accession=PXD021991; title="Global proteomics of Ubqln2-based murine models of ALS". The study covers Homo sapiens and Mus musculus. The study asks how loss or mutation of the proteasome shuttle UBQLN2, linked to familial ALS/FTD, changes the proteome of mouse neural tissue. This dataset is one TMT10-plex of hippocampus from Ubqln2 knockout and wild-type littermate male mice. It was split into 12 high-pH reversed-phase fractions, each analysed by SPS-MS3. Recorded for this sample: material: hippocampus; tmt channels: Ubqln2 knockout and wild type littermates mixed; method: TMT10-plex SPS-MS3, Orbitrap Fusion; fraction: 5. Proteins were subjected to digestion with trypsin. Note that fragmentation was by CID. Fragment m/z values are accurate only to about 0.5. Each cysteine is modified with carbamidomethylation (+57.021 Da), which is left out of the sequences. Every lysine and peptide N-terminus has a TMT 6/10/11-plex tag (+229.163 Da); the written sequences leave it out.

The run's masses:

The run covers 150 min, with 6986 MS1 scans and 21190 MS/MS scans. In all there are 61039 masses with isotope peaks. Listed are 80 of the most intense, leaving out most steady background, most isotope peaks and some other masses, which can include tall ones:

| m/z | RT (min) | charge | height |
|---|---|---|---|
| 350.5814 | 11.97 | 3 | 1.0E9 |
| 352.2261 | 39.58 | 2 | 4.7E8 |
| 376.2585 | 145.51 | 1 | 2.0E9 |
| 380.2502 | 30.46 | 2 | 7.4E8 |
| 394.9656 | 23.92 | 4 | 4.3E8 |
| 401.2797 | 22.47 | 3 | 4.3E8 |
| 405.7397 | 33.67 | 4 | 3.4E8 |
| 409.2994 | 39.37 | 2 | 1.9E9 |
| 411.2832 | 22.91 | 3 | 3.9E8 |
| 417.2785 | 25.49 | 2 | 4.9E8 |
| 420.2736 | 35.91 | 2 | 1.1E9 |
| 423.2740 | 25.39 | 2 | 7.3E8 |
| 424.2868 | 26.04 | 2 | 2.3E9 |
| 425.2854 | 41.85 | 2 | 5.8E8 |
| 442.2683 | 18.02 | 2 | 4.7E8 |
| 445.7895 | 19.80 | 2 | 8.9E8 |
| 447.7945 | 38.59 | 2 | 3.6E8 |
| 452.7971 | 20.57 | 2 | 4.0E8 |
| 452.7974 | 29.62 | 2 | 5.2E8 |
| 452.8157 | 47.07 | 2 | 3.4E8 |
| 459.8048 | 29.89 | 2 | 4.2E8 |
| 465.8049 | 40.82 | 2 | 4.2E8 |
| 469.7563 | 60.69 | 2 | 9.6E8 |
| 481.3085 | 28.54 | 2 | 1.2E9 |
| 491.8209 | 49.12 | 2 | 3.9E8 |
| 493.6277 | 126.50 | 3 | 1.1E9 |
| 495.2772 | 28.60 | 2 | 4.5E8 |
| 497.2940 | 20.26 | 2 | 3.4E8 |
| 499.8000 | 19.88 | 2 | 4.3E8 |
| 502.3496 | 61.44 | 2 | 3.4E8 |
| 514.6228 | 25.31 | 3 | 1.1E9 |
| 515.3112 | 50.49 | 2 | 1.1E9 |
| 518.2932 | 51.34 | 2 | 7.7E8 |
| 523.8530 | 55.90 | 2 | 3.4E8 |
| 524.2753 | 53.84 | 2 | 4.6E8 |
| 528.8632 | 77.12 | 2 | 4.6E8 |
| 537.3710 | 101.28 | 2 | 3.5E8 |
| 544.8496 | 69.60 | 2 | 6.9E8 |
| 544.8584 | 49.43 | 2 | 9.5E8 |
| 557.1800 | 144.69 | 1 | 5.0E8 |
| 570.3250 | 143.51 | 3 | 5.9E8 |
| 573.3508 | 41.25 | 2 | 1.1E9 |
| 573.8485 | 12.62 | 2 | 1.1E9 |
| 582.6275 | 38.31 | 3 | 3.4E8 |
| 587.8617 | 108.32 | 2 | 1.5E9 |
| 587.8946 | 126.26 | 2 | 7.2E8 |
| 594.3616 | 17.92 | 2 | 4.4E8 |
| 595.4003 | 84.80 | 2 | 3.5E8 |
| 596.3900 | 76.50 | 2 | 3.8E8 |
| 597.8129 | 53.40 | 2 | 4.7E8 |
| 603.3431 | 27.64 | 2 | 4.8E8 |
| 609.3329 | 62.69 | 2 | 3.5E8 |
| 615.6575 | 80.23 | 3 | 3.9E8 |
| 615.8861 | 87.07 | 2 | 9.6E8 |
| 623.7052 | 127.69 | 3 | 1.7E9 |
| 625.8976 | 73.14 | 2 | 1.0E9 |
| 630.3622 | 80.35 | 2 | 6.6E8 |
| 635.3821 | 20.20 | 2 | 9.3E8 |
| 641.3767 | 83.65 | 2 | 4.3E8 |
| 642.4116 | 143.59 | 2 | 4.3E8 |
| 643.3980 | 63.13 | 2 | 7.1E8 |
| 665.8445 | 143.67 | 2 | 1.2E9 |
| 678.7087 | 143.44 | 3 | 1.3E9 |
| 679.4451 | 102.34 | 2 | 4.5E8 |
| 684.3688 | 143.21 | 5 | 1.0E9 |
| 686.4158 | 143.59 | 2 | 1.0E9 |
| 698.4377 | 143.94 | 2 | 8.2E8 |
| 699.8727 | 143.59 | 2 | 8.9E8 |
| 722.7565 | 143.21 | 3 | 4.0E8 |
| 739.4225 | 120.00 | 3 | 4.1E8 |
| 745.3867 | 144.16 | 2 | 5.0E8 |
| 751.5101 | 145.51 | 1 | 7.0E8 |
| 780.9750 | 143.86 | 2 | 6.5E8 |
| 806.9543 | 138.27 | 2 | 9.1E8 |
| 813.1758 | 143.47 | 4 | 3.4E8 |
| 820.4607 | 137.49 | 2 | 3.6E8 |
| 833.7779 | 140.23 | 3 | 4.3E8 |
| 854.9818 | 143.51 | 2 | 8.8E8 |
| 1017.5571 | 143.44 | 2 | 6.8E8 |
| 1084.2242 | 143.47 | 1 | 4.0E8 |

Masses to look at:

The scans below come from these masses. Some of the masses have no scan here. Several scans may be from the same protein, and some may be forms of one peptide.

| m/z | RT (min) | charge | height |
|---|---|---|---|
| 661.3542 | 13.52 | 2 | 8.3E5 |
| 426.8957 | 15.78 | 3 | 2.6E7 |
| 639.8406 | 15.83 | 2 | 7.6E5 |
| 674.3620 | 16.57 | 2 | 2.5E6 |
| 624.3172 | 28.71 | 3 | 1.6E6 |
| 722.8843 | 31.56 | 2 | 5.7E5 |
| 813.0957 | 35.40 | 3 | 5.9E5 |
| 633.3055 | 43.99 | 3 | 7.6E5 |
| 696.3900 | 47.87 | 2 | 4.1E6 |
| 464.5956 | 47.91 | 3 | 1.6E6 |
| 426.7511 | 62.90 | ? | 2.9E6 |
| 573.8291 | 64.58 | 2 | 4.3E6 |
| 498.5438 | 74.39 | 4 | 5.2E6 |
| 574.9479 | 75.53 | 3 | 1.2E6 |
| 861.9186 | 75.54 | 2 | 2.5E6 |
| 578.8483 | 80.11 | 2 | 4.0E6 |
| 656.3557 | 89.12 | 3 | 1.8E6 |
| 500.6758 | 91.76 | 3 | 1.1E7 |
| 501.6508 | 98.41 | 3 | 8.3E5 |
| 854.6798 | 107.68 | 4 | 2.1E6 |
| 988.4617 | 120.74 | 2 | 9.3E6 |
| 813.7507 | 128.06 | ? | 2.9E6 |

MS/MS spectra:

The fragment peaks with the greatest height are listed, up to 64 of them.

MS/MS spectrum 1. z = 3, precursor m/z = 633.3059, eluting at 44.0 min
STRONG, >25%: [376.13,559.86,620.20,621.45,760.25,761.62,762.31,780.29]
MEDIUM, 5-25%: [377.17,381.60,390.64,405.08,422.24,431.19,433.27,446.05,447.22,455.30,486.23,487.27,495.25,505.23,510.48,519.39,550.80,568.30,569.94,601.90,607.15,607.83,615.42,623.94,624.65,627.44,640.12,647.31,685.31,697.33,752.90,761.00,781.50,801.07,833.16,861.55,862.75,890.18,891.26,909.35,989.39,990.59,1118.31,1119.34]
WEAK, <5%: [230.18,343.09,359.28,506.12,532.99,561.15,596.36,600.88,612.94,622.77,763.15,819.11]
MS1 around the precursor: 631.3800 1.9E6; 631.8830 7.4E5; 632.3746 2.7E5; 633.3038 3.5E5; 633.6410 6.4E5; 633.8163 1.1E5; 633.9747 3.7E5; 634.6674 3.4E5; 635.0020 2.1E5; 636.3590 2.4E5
Call: CQELTQECDEK
Certainty: very strong
Ions assigned: y(1) = 376.13; y(2) = 505.23; y(3) = 620.20; y(4) = 780.29; y(4)++ = 390.64; y(5) = 909.35; y(5)++ = 455.30; y(6)++ = 519.39; y(7)++ = 569.94; b(3) = 647.31; b(4) = 760.25; b(5) = 861.55; b(5)++ = 431.19; b(6) = 989.39; b(6)++ = 495.25; b(7) = 1118.31; b(7)++ = 559.86; b(9)++ = 697.33; b(10)++ = 761.62; y(1)-NH3 = 359.28; b(5)-H2O++ = 422.24; b(6)-H2O++ = 486.23; b(7)-H2O++ = 550.80; b(10)-H2O++ = 752.90; p-H2O+++ = 627.44; y(1) isotope = 377.17; y(2) isotope = 506.12; b(6) isotope = 990.59; b(7) isotope = 1119.34

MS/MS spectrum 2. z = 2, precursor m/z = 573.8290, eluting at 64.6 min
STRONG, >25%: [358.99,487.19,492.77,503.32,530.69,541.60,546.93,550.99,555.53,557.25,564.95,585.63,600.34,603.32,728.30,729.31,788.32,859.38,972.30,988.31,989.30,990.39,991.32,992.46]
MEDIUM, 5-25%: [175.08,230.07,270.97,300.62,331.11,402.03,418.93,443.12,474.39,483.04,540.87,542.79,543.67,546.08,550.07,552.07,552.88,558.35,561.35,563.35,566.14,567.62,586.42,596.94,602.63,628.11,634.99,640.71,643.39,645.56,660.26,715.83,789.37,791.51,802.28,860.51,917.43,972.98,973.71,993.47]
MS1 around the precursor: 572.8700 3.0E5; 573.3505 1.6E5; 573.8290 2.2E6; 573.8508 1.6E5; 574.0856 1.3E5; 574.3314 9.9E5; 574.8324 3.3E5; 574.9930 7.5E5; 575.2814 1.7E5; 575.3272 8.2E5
Call: EQLQMLR
Certainty: very strong
Ions assigned: y(1) = 175.08; y(3) = 418.93; y(4) = 546.93; y(5) = 660.26; y(6) = 788.32; b(1) = 358.99; b(2) = 487.19; b(3) = 600.34; b(4) = 728.30; b(5) = 859.38; b(6) = 972.30; y(3)-NH3 = 402.03; a(1) = 331.11; p-H2O++ = 564.95; b(4) isotope = 729.31; y(6) isotope = 789.37; b(5) isotope = 860.51

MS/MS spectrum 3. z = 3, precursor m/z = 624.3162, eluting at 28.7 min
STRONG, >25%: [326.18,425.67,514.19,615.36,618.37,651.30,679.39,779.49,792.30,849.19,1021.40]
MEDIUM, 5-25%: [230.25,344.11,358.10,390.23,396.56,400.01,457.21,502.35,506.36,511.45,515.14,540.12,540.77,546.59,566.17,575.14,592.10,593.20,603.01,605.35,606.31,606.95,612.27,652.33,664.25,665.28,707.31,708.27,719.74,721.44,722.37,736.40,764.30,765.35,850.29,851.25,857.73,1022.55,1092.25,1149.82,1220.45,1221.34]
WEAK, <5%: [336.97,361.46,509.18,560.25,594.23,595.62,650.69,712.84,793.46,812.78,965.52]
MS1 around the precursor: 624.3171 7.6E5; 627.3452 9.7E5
Call: LYSAGAGGDAGAHGGPQR
Certainty: very strong
Ions assigned: y(3) = 400.01; y(4) = 457.21; y(5) = 514.19; y(6) = 651.30; y(6)++ = 326.18; y(8) = 779.49; y(8)++ = 390.23; y(9)++ = 425.67; y(10) = 965.52; y(12)++ = 540.12; b(2) = 506.36; b(4) = 664.25; b(5) = 721.44; b(6) = 792.30; b(9) = 1021.40; b(9)++ = 511.45; b(10)++ = 546.59; b(12) = 1220.45; b(13)++ = 679.39; b(14)++ = 708.27; b(15)++ = 736.40; b(17)++ = 849.19; b(9)-H2O++ = 502.35; b(11)++ or b(3)-H2O = 575.14; p-H2O+++ = 618.37; y(5) isotope = 515.14; y(6) isotope = 652.33; b(6) isotope = 793.46; b(12) isotope = 1221.34

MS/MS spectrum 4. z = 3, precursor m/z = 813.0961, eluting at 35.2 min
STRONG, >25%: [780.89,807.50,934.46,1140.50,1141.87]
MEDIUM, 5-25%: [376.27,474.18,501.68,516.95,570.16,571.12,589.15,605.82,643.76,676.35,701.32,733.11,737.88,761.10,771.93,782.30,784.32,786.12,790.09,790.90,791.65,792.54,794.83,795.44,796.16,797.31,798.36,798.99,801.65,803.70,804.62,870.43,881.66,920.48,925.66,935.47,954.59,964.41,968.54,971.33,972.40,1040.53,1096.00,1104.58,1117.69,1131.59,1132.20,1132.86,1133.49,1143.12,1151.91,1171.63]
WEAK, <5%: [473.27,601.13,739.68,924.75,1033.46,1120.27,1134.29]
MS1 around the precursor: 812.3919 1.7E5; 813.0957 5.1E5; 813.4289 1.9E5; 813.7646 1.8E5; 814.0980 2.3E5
Call: GGGTSSGGSSSTNSLTGSRPPK
Certainty: very strong
Ions assigned: y(1) = 376.27; y(2) = 473.27; y(3) = 570.16; y(6) = 870.43; y(7) = 971.33; y(9) = 1171.63; y(13)++ = 780.89; y(17)++ = 924.75; y(18)++ = 968.54; b(5) = 589.15; b(7) = 733.11; b(8) = 790.09; b(10) = 964.41; b(16)++ = 784.32; b(19)++ = 934.46; b(17)-H2O++ = 803.70; y(7) isotope = 972.40

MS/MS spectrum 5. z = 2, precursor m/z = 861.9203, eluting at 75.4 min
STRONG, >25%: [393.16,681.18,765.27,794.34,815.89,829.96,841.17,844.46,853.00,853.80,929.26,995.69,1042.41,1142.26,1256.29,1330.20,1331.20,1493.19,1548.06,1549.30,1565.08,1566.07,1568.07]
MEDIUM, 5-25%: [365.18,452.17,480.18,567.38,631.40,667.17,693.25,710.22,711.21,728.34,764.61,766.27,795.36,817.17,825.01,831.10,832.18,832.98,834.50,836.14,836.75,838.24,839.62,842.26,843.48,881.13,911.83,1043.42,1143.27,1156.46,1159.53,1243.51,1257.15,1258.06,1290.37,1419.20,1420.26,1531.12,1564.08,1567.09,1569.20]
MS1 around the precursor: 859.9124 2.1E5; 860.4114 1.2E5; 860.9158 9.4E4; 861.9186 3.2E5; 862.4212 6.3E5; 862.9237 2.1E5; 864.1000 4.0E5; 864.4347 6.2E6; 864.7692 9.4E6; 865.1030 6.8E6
Call: YSSNLSNFNYER
Certainty: very strong
Ions assigned: y(5) = 728.34; y(7) = 929.26; y(8) = 1042.41; y(9) = 1156.46; y(10) = 1243.51; y(11) = 1330.20; b(1) = 393.16; b(2) = 480.18; b(3) = 567.38; b(4) = 681.18; b(5) = 794.34; b(6) = 881.13; b(8) = 1142.26; b(9) = 1256.29; y(5)-H2O = 710.22; a(1) = 365.18; a(2) = 452.17; p-H2O++ = 853.00; y(5)-H2O isotope = 711.21; b(5) isotope = 795.36; y(8) isotope = 1043.42; b(8) isotope = 1143.27; b(9) isotope = 1257.15; y(11) isotope = 1331.20

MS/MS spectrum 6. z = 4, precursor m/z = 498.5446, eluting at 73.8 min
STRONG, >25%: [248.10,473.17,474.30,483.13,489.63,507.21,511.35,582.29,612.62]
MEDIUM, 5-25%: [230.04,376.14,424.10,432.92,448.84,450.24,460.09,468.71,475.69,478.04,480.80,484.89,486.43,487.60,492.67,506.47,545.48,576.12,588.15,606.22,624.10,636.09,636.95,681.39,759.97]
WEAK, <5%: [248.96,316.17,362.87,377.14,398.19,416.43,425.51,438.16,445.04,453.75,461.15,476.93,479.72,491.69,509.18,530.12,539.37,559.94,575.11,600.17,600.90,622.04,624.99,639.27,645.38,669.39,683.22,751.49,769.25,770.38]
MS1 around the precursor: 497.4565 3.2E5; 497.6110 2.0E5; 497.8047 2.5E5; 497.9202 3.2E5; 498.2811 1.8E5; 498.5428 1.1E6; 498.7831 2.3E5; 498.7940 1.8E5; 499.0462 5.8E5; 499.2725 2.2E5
Call: no peptide assigned

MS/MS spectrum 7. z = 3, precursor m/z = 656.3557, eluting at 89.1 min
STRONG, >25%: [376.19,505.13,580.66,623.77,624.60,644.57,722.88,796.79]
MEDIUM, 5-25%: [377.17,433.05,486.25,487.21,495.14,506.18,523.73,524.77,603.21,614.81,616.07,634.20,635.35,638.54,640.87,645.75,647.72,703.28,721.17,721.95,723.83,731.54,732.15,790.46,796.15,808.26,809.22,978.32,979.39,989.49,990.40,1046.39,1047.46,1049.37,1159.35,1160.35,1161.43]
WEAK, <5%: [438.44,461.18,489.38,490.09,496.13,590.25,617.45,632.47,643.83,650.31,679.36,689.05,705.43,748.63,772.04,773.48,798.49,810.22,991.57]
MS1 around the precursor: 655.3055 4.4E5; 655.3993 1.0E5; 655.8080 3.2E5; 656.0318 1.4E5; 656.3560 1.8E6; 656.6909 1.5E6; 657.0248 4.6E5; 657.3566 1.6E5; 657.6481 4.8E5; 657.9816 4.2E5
Call: ASVCQTIGISSEEK
Certainty: very strong
Ions assigned: y(1) = 376.19; y(2) = 505.13; y(3) = 634.20; y(4) = 721.17; y(5) = 808.26; y(7) = 978.32; b(7) = 989.49; b(7)++ = 495.14; b(8) = 1046.39; b(8)++ = 523.73; b(9) = 1159.35; b(9)++ = 580.66; b(10)++ = 623.77; b(13)++ = 796.79; y(4)-H2O = 703.28; b(7)-H2O++ = 486.25; b(12)-H2O++ = 722.88; y(1) isotope = 377.17; y(2) isotope = 506.18; b(7) isotope = 990.40; b(9) isotope = 1160.35

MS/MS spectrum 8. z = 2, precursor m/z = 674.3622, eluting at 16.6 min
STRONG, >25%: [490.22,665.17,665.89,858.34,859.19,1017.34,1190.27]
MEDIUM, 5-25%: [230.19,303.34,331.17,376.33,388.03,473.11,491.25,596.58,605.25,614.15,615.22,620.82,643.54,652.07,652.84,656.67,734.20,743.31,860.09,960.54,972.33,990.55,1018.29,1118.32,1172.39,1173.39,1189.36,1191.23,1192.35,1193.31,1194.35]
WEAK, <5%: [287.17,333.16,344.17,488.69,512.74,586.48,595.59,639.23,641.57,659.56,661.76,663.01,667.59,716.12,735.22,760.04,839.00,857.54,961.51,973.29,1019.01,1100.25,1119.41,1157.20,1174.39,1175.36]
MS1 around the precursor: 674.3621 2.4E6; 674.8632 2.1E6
Call: TGPEEDNK
Certainty: very strong
Ions assigned: y(1) = 376.33; y(2) = 490.22; y(3) = 605.25; y(4) = 734.20; y(6) = 960.54; y(7) = 1017.34; b(1) = 331.17; b(2) = 388.03; b(4) = 614.15; b(5) = 743.31; b(6) = 858.34; b(7) = 972.33; y(2)-NH3 = 473.11; p-H2O++ = 665.17; y(2) isotope = 491.25; b(4) isotope = 615.22; y(4) isotope = 735.22; b(6) isotope = 859.19; y(6) isotope = 961.51; b(7) isotope = 973.29; y(7) isotope = 1018.29

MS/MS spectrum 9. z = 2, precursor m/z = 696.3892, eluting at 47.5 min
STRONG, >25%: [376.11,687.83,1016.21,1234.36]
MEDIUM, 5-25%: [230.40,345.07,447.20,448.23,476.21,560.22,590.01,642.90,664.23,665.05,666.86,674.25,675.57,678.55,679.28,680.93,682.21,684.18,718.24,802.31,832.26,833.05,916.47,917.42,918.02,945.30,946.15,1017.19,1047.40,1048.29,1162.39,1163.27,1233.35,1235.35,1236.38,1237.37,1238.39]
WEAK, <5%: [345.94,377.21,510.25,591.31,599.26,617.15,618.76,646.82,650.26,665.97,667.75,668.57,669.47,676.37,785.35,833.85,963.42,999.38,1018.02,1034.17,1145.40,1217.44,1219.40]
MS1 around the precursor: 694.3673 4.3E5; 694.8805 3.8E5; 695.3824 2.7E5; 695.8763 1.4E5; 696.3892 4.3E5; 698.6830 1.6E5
Call: DMNQNLAK
Certainty: very strong
Ions assigned: y(1) = 376.11; y(2) = 447.20; y(3) = 560.22; y(4) = 674.25; y(5) = 802.31; y(6) = 916.47; y(7) = 1047.40; b(1) = 345.07; b(2) = 476.21; b(3) = 590.01; b(4) = 718.24; b(5) = 832.26; b(6) = 945.30; b(7) = 1016.21; y(5)-NH3 = 785.35; b(7)-NH3 = 999.38; y(1) isotope = 377.21; y(6) isotope = 917.42; b(6) isotope = 946.15; b(7) isotope = 1017.19; y(7) isotope = 1048.29

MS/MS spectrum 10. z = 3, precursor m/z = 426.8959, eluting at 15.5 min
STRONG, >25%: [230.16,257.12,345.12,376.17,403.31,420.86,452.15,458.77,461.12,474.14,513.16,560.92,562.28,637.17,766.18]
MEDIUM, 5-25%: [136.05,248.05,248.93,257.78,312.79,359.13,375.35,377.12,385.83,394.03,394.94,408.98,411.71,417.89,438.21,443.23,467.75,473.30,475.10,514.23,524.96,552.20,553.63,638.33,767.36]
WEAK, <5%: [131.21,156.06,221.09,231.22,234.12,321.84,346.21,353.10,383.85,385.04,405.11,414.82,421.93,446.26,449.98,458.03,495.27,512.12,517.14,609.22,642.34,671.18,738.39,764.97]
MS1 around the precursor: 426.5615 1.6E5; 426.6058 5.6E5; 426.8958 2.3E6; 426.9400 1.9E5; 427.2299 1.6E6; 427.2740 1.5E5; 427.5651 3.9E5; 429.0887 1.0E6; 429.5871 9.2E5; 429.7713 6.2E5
Call: DEEGGWK
Certainty: strong
Ions assigned: y(1) = 376.17; y(2) = 562.28; y(5)++ = 403.31; y(6)++ = 467.75; b(1) = 345.12; b(2) = 474.14; b(6)++ = 452.15; y(6)-H2O++ = 458.77; a(2) = 446.26; p-H2O+++ = 420.86; y(1) isotope = 377.12; b(2) isotope = 475.10

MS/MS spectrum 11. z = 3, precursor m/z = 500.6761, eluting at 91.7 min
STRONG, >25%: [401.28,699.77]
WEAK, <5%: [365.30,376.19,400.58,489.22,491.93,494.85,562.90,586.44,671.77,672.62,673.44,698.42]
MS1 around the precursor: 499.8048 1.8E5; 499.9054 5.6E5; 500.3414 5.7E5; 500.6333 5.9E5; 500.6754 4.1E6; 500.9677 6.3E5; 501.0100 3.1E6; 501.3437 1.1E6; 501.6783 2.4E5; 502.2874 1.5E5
Call: VKDPLIK
Certainty: very strong
Ions assigned: y(1) = 376.19; y(2) = 489.22; y(4) = 699.77; b(3)++ = 401.28

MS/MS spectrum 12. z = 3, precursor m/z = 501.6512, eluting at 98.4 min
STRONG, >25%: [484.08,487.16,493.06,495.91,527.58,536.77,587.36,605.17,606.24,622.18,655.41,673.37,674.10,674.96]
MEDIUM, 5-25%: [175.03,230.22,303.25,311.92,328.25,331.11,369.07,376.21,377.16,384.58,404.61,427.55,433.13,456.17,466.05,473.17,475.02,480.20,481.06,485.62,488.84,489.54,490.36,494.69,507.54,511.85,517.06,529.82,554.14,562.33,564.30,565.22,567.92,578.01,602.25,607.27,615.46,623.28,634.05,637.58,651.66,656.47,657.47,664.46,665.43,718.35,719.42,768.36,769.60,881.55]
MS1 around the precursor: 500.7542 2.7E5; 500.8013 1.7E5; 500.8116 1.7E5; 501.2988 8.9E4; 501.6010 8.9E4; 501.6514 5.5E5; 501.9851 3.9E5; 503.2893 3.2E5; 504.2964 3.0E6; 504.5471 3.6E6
Call: TPVQLLPRPPR
Certainty: very strong
Ions assigned: y(1) = 175.03; y(3) = 369.07; y(5) = 622.18; y(5)++ = 311.92; y(8)++ = 488.84; y(10)++ = 587.36; b(1) = 331.11; b(4) = 655.41; b(5) = 768.36; b(5)++ = 384.58; b(6) = 881.55; b(8)++ = 567.92; y(6)-NH3 = 718.35; p-H2O+++ = 495.91; y(5) isotope = 623.28; b(4) isotope = 656.47

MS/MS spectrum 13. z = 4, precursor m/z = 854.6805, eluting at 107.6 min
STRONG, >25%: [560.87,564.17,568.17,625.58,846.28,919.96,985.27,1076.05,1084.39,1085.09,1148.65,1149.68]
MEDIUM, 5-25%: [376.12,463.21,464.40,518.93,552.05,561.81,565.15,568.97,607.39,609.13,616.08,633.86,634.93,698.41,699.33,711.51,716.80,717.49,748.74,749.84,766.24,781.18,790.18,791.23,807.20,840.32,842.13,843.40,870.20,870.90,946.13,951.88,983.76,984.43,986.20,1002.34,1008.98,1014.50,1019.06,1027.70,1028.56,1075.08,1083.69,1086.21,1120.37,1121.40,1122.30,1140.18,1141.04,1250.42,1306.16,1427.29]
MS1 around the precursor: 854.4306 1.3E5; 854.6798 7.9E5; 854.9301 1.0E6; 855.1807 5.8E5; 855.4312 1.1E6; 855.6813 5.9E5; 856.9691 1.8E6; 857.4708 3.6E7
Call: HVIAEQEVMETNQVESIEPSENETSK
Certainty: very strong
Ions assigned: y(1) = 376.12; y(2) = 463.21; y(3) = 564.17; y(5) = 807.20; y(8) = 1120.37; y(8)++ = 560.87; y(18)++ = 1141.04; b(7)++ = 518.93; b(8)++ = 568.17; b(9)++ = 633.86; b(10)++ = 698.41; b(11)++ = 748.74; b(13)++ = 870.20; b(14)++ = 919.96; b(15)++ = 984.43; b(16)++ = 1027.70; b(17)++ = 1084.39; b(18)++ = 1148.65; y(5)-NH3 or y(12)++ = 790.18; b(17)-H2O++ or y(17)++ = 1075.08; y(2) isotope = 464.40; y(3) isotope = 565.15; y(8) isotope = 1121.40

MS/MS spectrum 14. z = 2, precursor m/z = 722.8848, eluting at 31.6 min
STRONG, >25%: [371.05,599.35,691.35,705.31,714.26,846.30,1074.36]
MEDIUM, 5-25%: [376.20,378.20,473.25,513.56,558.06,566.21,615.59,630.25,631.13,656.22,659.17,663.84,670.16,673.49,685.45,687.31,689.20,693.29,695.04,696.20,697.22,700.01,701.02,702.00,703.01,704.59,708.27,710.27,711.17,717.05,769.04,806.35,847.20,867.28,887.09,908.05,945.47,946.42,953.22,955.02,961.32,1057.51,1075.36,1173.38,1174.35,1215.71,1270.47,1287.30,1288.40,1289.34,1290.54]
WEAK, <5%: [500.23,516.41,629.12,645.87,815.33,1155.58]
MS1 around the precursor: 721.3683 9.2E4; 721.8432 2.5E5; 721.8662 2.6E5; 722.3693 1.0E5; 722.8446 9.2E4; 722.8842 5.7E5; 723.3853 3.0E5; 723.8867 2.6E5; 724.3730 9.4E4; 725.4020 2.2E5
Call: GTQNSEVEVPR
Certainty: very strong
Ions assigned: y(3) = 371.05; y(4) = 500.23; y(5) = 599.35; y(7) = 815.33; y(9) = 1057.51; b(4) = 630.25; b(6) = 846.30; b(7) = 945.47; b(8) = 1074.36; b(9) = 1173.38; b(10) = 1270.47; y(6)-H2O = 710.27; y(6)-NH3 = 711.17; b(9)-H2O = 1155.58; a(5) = 689.20; b(4) isotope = 631.13; b(6) isotope = 847.20; b(8) isotope = 1075.36

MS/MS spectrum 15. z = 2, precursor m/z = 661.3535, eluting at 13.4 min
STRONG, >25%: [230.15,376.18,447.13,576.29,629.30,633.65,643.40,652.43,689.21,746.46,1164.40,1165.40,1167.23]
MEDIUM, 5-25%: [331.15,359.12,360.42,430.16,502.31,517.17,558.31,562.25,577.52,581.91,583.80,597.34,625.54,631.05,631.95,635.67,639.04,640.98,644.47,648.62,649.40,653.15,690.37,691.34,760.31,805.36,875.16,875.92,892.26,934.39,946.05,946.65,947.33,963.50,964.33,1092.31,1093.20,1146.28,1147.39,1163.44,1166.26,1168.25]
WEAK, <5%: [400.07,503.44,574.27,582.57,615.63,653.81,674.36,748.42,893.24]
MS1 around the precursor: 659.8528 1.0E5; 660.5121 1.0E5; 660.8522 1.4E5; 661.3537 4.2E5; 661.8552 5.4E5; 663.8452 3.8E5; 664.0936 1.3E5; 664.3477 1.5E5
Call: EASGDAGEK
Certainty: very strong
Ions assigned: y(1) = 376.18; y(3) = 562.25; y(4) = 633.65; y(5) = 748.42; y(6) = 805.36; y(7) = 892.26; y(8) = 963.50; b(1) = 359.12; b(2) = 430.16; b(3) = 517.17; b(4) = 574.27; b(5) = 689.21; b(6) = 760.31; a(1) = 331.15; p-H2O++ = 652.43; b(5) isotope = 690.37; y(7) isotope = 893.24; y(8) isotope = 964.33

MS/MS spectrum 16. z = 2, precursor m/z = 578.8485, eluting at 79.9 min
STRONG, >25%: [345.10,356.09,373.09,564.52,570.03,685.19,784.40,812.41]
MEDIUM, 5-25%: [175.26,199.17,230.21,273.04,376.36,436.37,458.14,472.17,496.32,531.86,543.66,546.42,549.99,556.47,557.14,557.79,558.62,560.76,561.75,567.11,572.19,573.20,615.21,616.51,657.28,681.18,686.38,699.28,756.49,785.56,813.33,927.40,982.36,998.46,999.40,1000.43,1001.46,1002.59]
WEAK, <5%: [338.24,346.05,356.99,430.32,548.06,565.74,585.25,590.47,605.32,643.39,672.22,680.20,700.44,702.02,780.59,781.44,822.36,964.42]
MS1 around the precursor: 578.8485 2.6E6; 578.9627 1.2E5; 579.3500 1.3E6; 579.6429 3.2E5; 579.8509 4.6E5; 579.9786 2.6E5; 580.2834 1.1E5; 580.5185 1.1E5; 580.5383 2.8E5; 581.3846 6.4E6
Call: DINLVPTR
Certainty: very strong
Ions assigned: y(3) = 373.09; y(4) = 472.17; y(5) = 585.25; y(6) = 699.28; y(7) = 812.41; b(1) = 345.10; b(2) = 458.14; b(3) = 572.19; b(4) = 685.19; b(5) = 784.40; b(7) = 982.36; y(3)-NH3 = 356.09; b(7)-H2O = 964.42; a(4) = 657.28; p-H2O++ = 570.03; y(3)-NH3 isotope = 356.99; b(4) isotope = 686.38; y(6) isotope = 700.44; b(5) isotope = 785.56; y(7) isotope = 813.33

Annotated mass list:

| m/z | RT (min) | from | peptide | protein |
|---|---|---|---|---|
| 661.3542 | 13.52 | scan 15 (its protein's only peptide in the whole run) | EASGDAGEK | Ddx21 (rests on one peptide) |
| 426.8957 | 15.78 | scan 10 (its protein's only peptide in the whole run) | DEEGGWK | Gmnc (rests on one peptide) |
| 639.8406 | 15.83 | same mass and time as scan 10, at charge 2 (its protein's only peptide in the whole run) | DEEGGWK | Gmnc (rests on one peptide) |
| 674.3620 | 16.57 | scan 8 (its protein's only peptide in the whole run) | TGPEEDNK | Plxna2 (rests on one peptide) |
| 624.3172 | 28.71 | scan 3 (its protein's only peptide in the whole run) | LYSAGAGGDAGAHGGPQR | Grik5 (rests on one peptide) |
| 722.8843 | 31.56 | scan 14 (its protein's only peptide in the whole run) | GTQNSEVEVPR | Pgcka1 (rests on one peptide) |
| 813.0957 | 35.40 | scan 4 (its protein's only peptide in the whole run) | GGGTSSGGSSSTNSLTGSRPPK | Eeig1 (rests on one peptide) |
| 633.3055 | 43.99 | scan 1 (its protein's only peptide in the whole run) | CQELTQECDEK | Ift81 (rests on one peptide) |
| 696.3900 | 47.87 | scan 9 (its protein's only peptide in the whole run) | DMNQNLAK | Mthfd1l (rests on one peptide) |
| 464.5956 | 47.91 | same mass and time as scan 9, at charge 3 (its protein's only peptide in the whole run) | DMNQNLAK | Mthfd1l (rests on one peptide) |
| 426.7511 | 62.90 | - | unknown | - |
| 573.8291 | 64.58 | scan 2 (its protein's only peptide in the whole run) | EQLQMLR | Rbsn (rests on one peptide) |
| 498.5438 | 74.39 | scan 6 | unknown | - |
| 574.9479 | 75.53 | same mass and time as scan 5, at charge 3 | YSSNLSNFNYER | Api5 |
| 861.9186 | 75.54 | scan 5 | YSSNLSNFNYER | Api5 |
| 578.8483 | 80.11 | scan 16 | DINLVPTR | Plekha6 |
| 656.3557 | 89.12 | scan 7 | ASVCQTIGISSEEK | Smchd1 |
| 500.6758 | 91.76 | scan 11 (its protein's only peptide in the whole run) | VKDPLIK | Gabra1 (rests on one peptide) |
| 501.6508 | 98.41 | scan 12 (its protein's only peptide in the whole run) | TPVQLLPRPPR | Plekhg5 (rests on one peptide) |
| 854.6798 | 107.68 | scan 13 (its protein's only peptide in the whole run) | HVIAEQEVMETNQVESIEPSENETSK | Pnn (rests on one peptide) |
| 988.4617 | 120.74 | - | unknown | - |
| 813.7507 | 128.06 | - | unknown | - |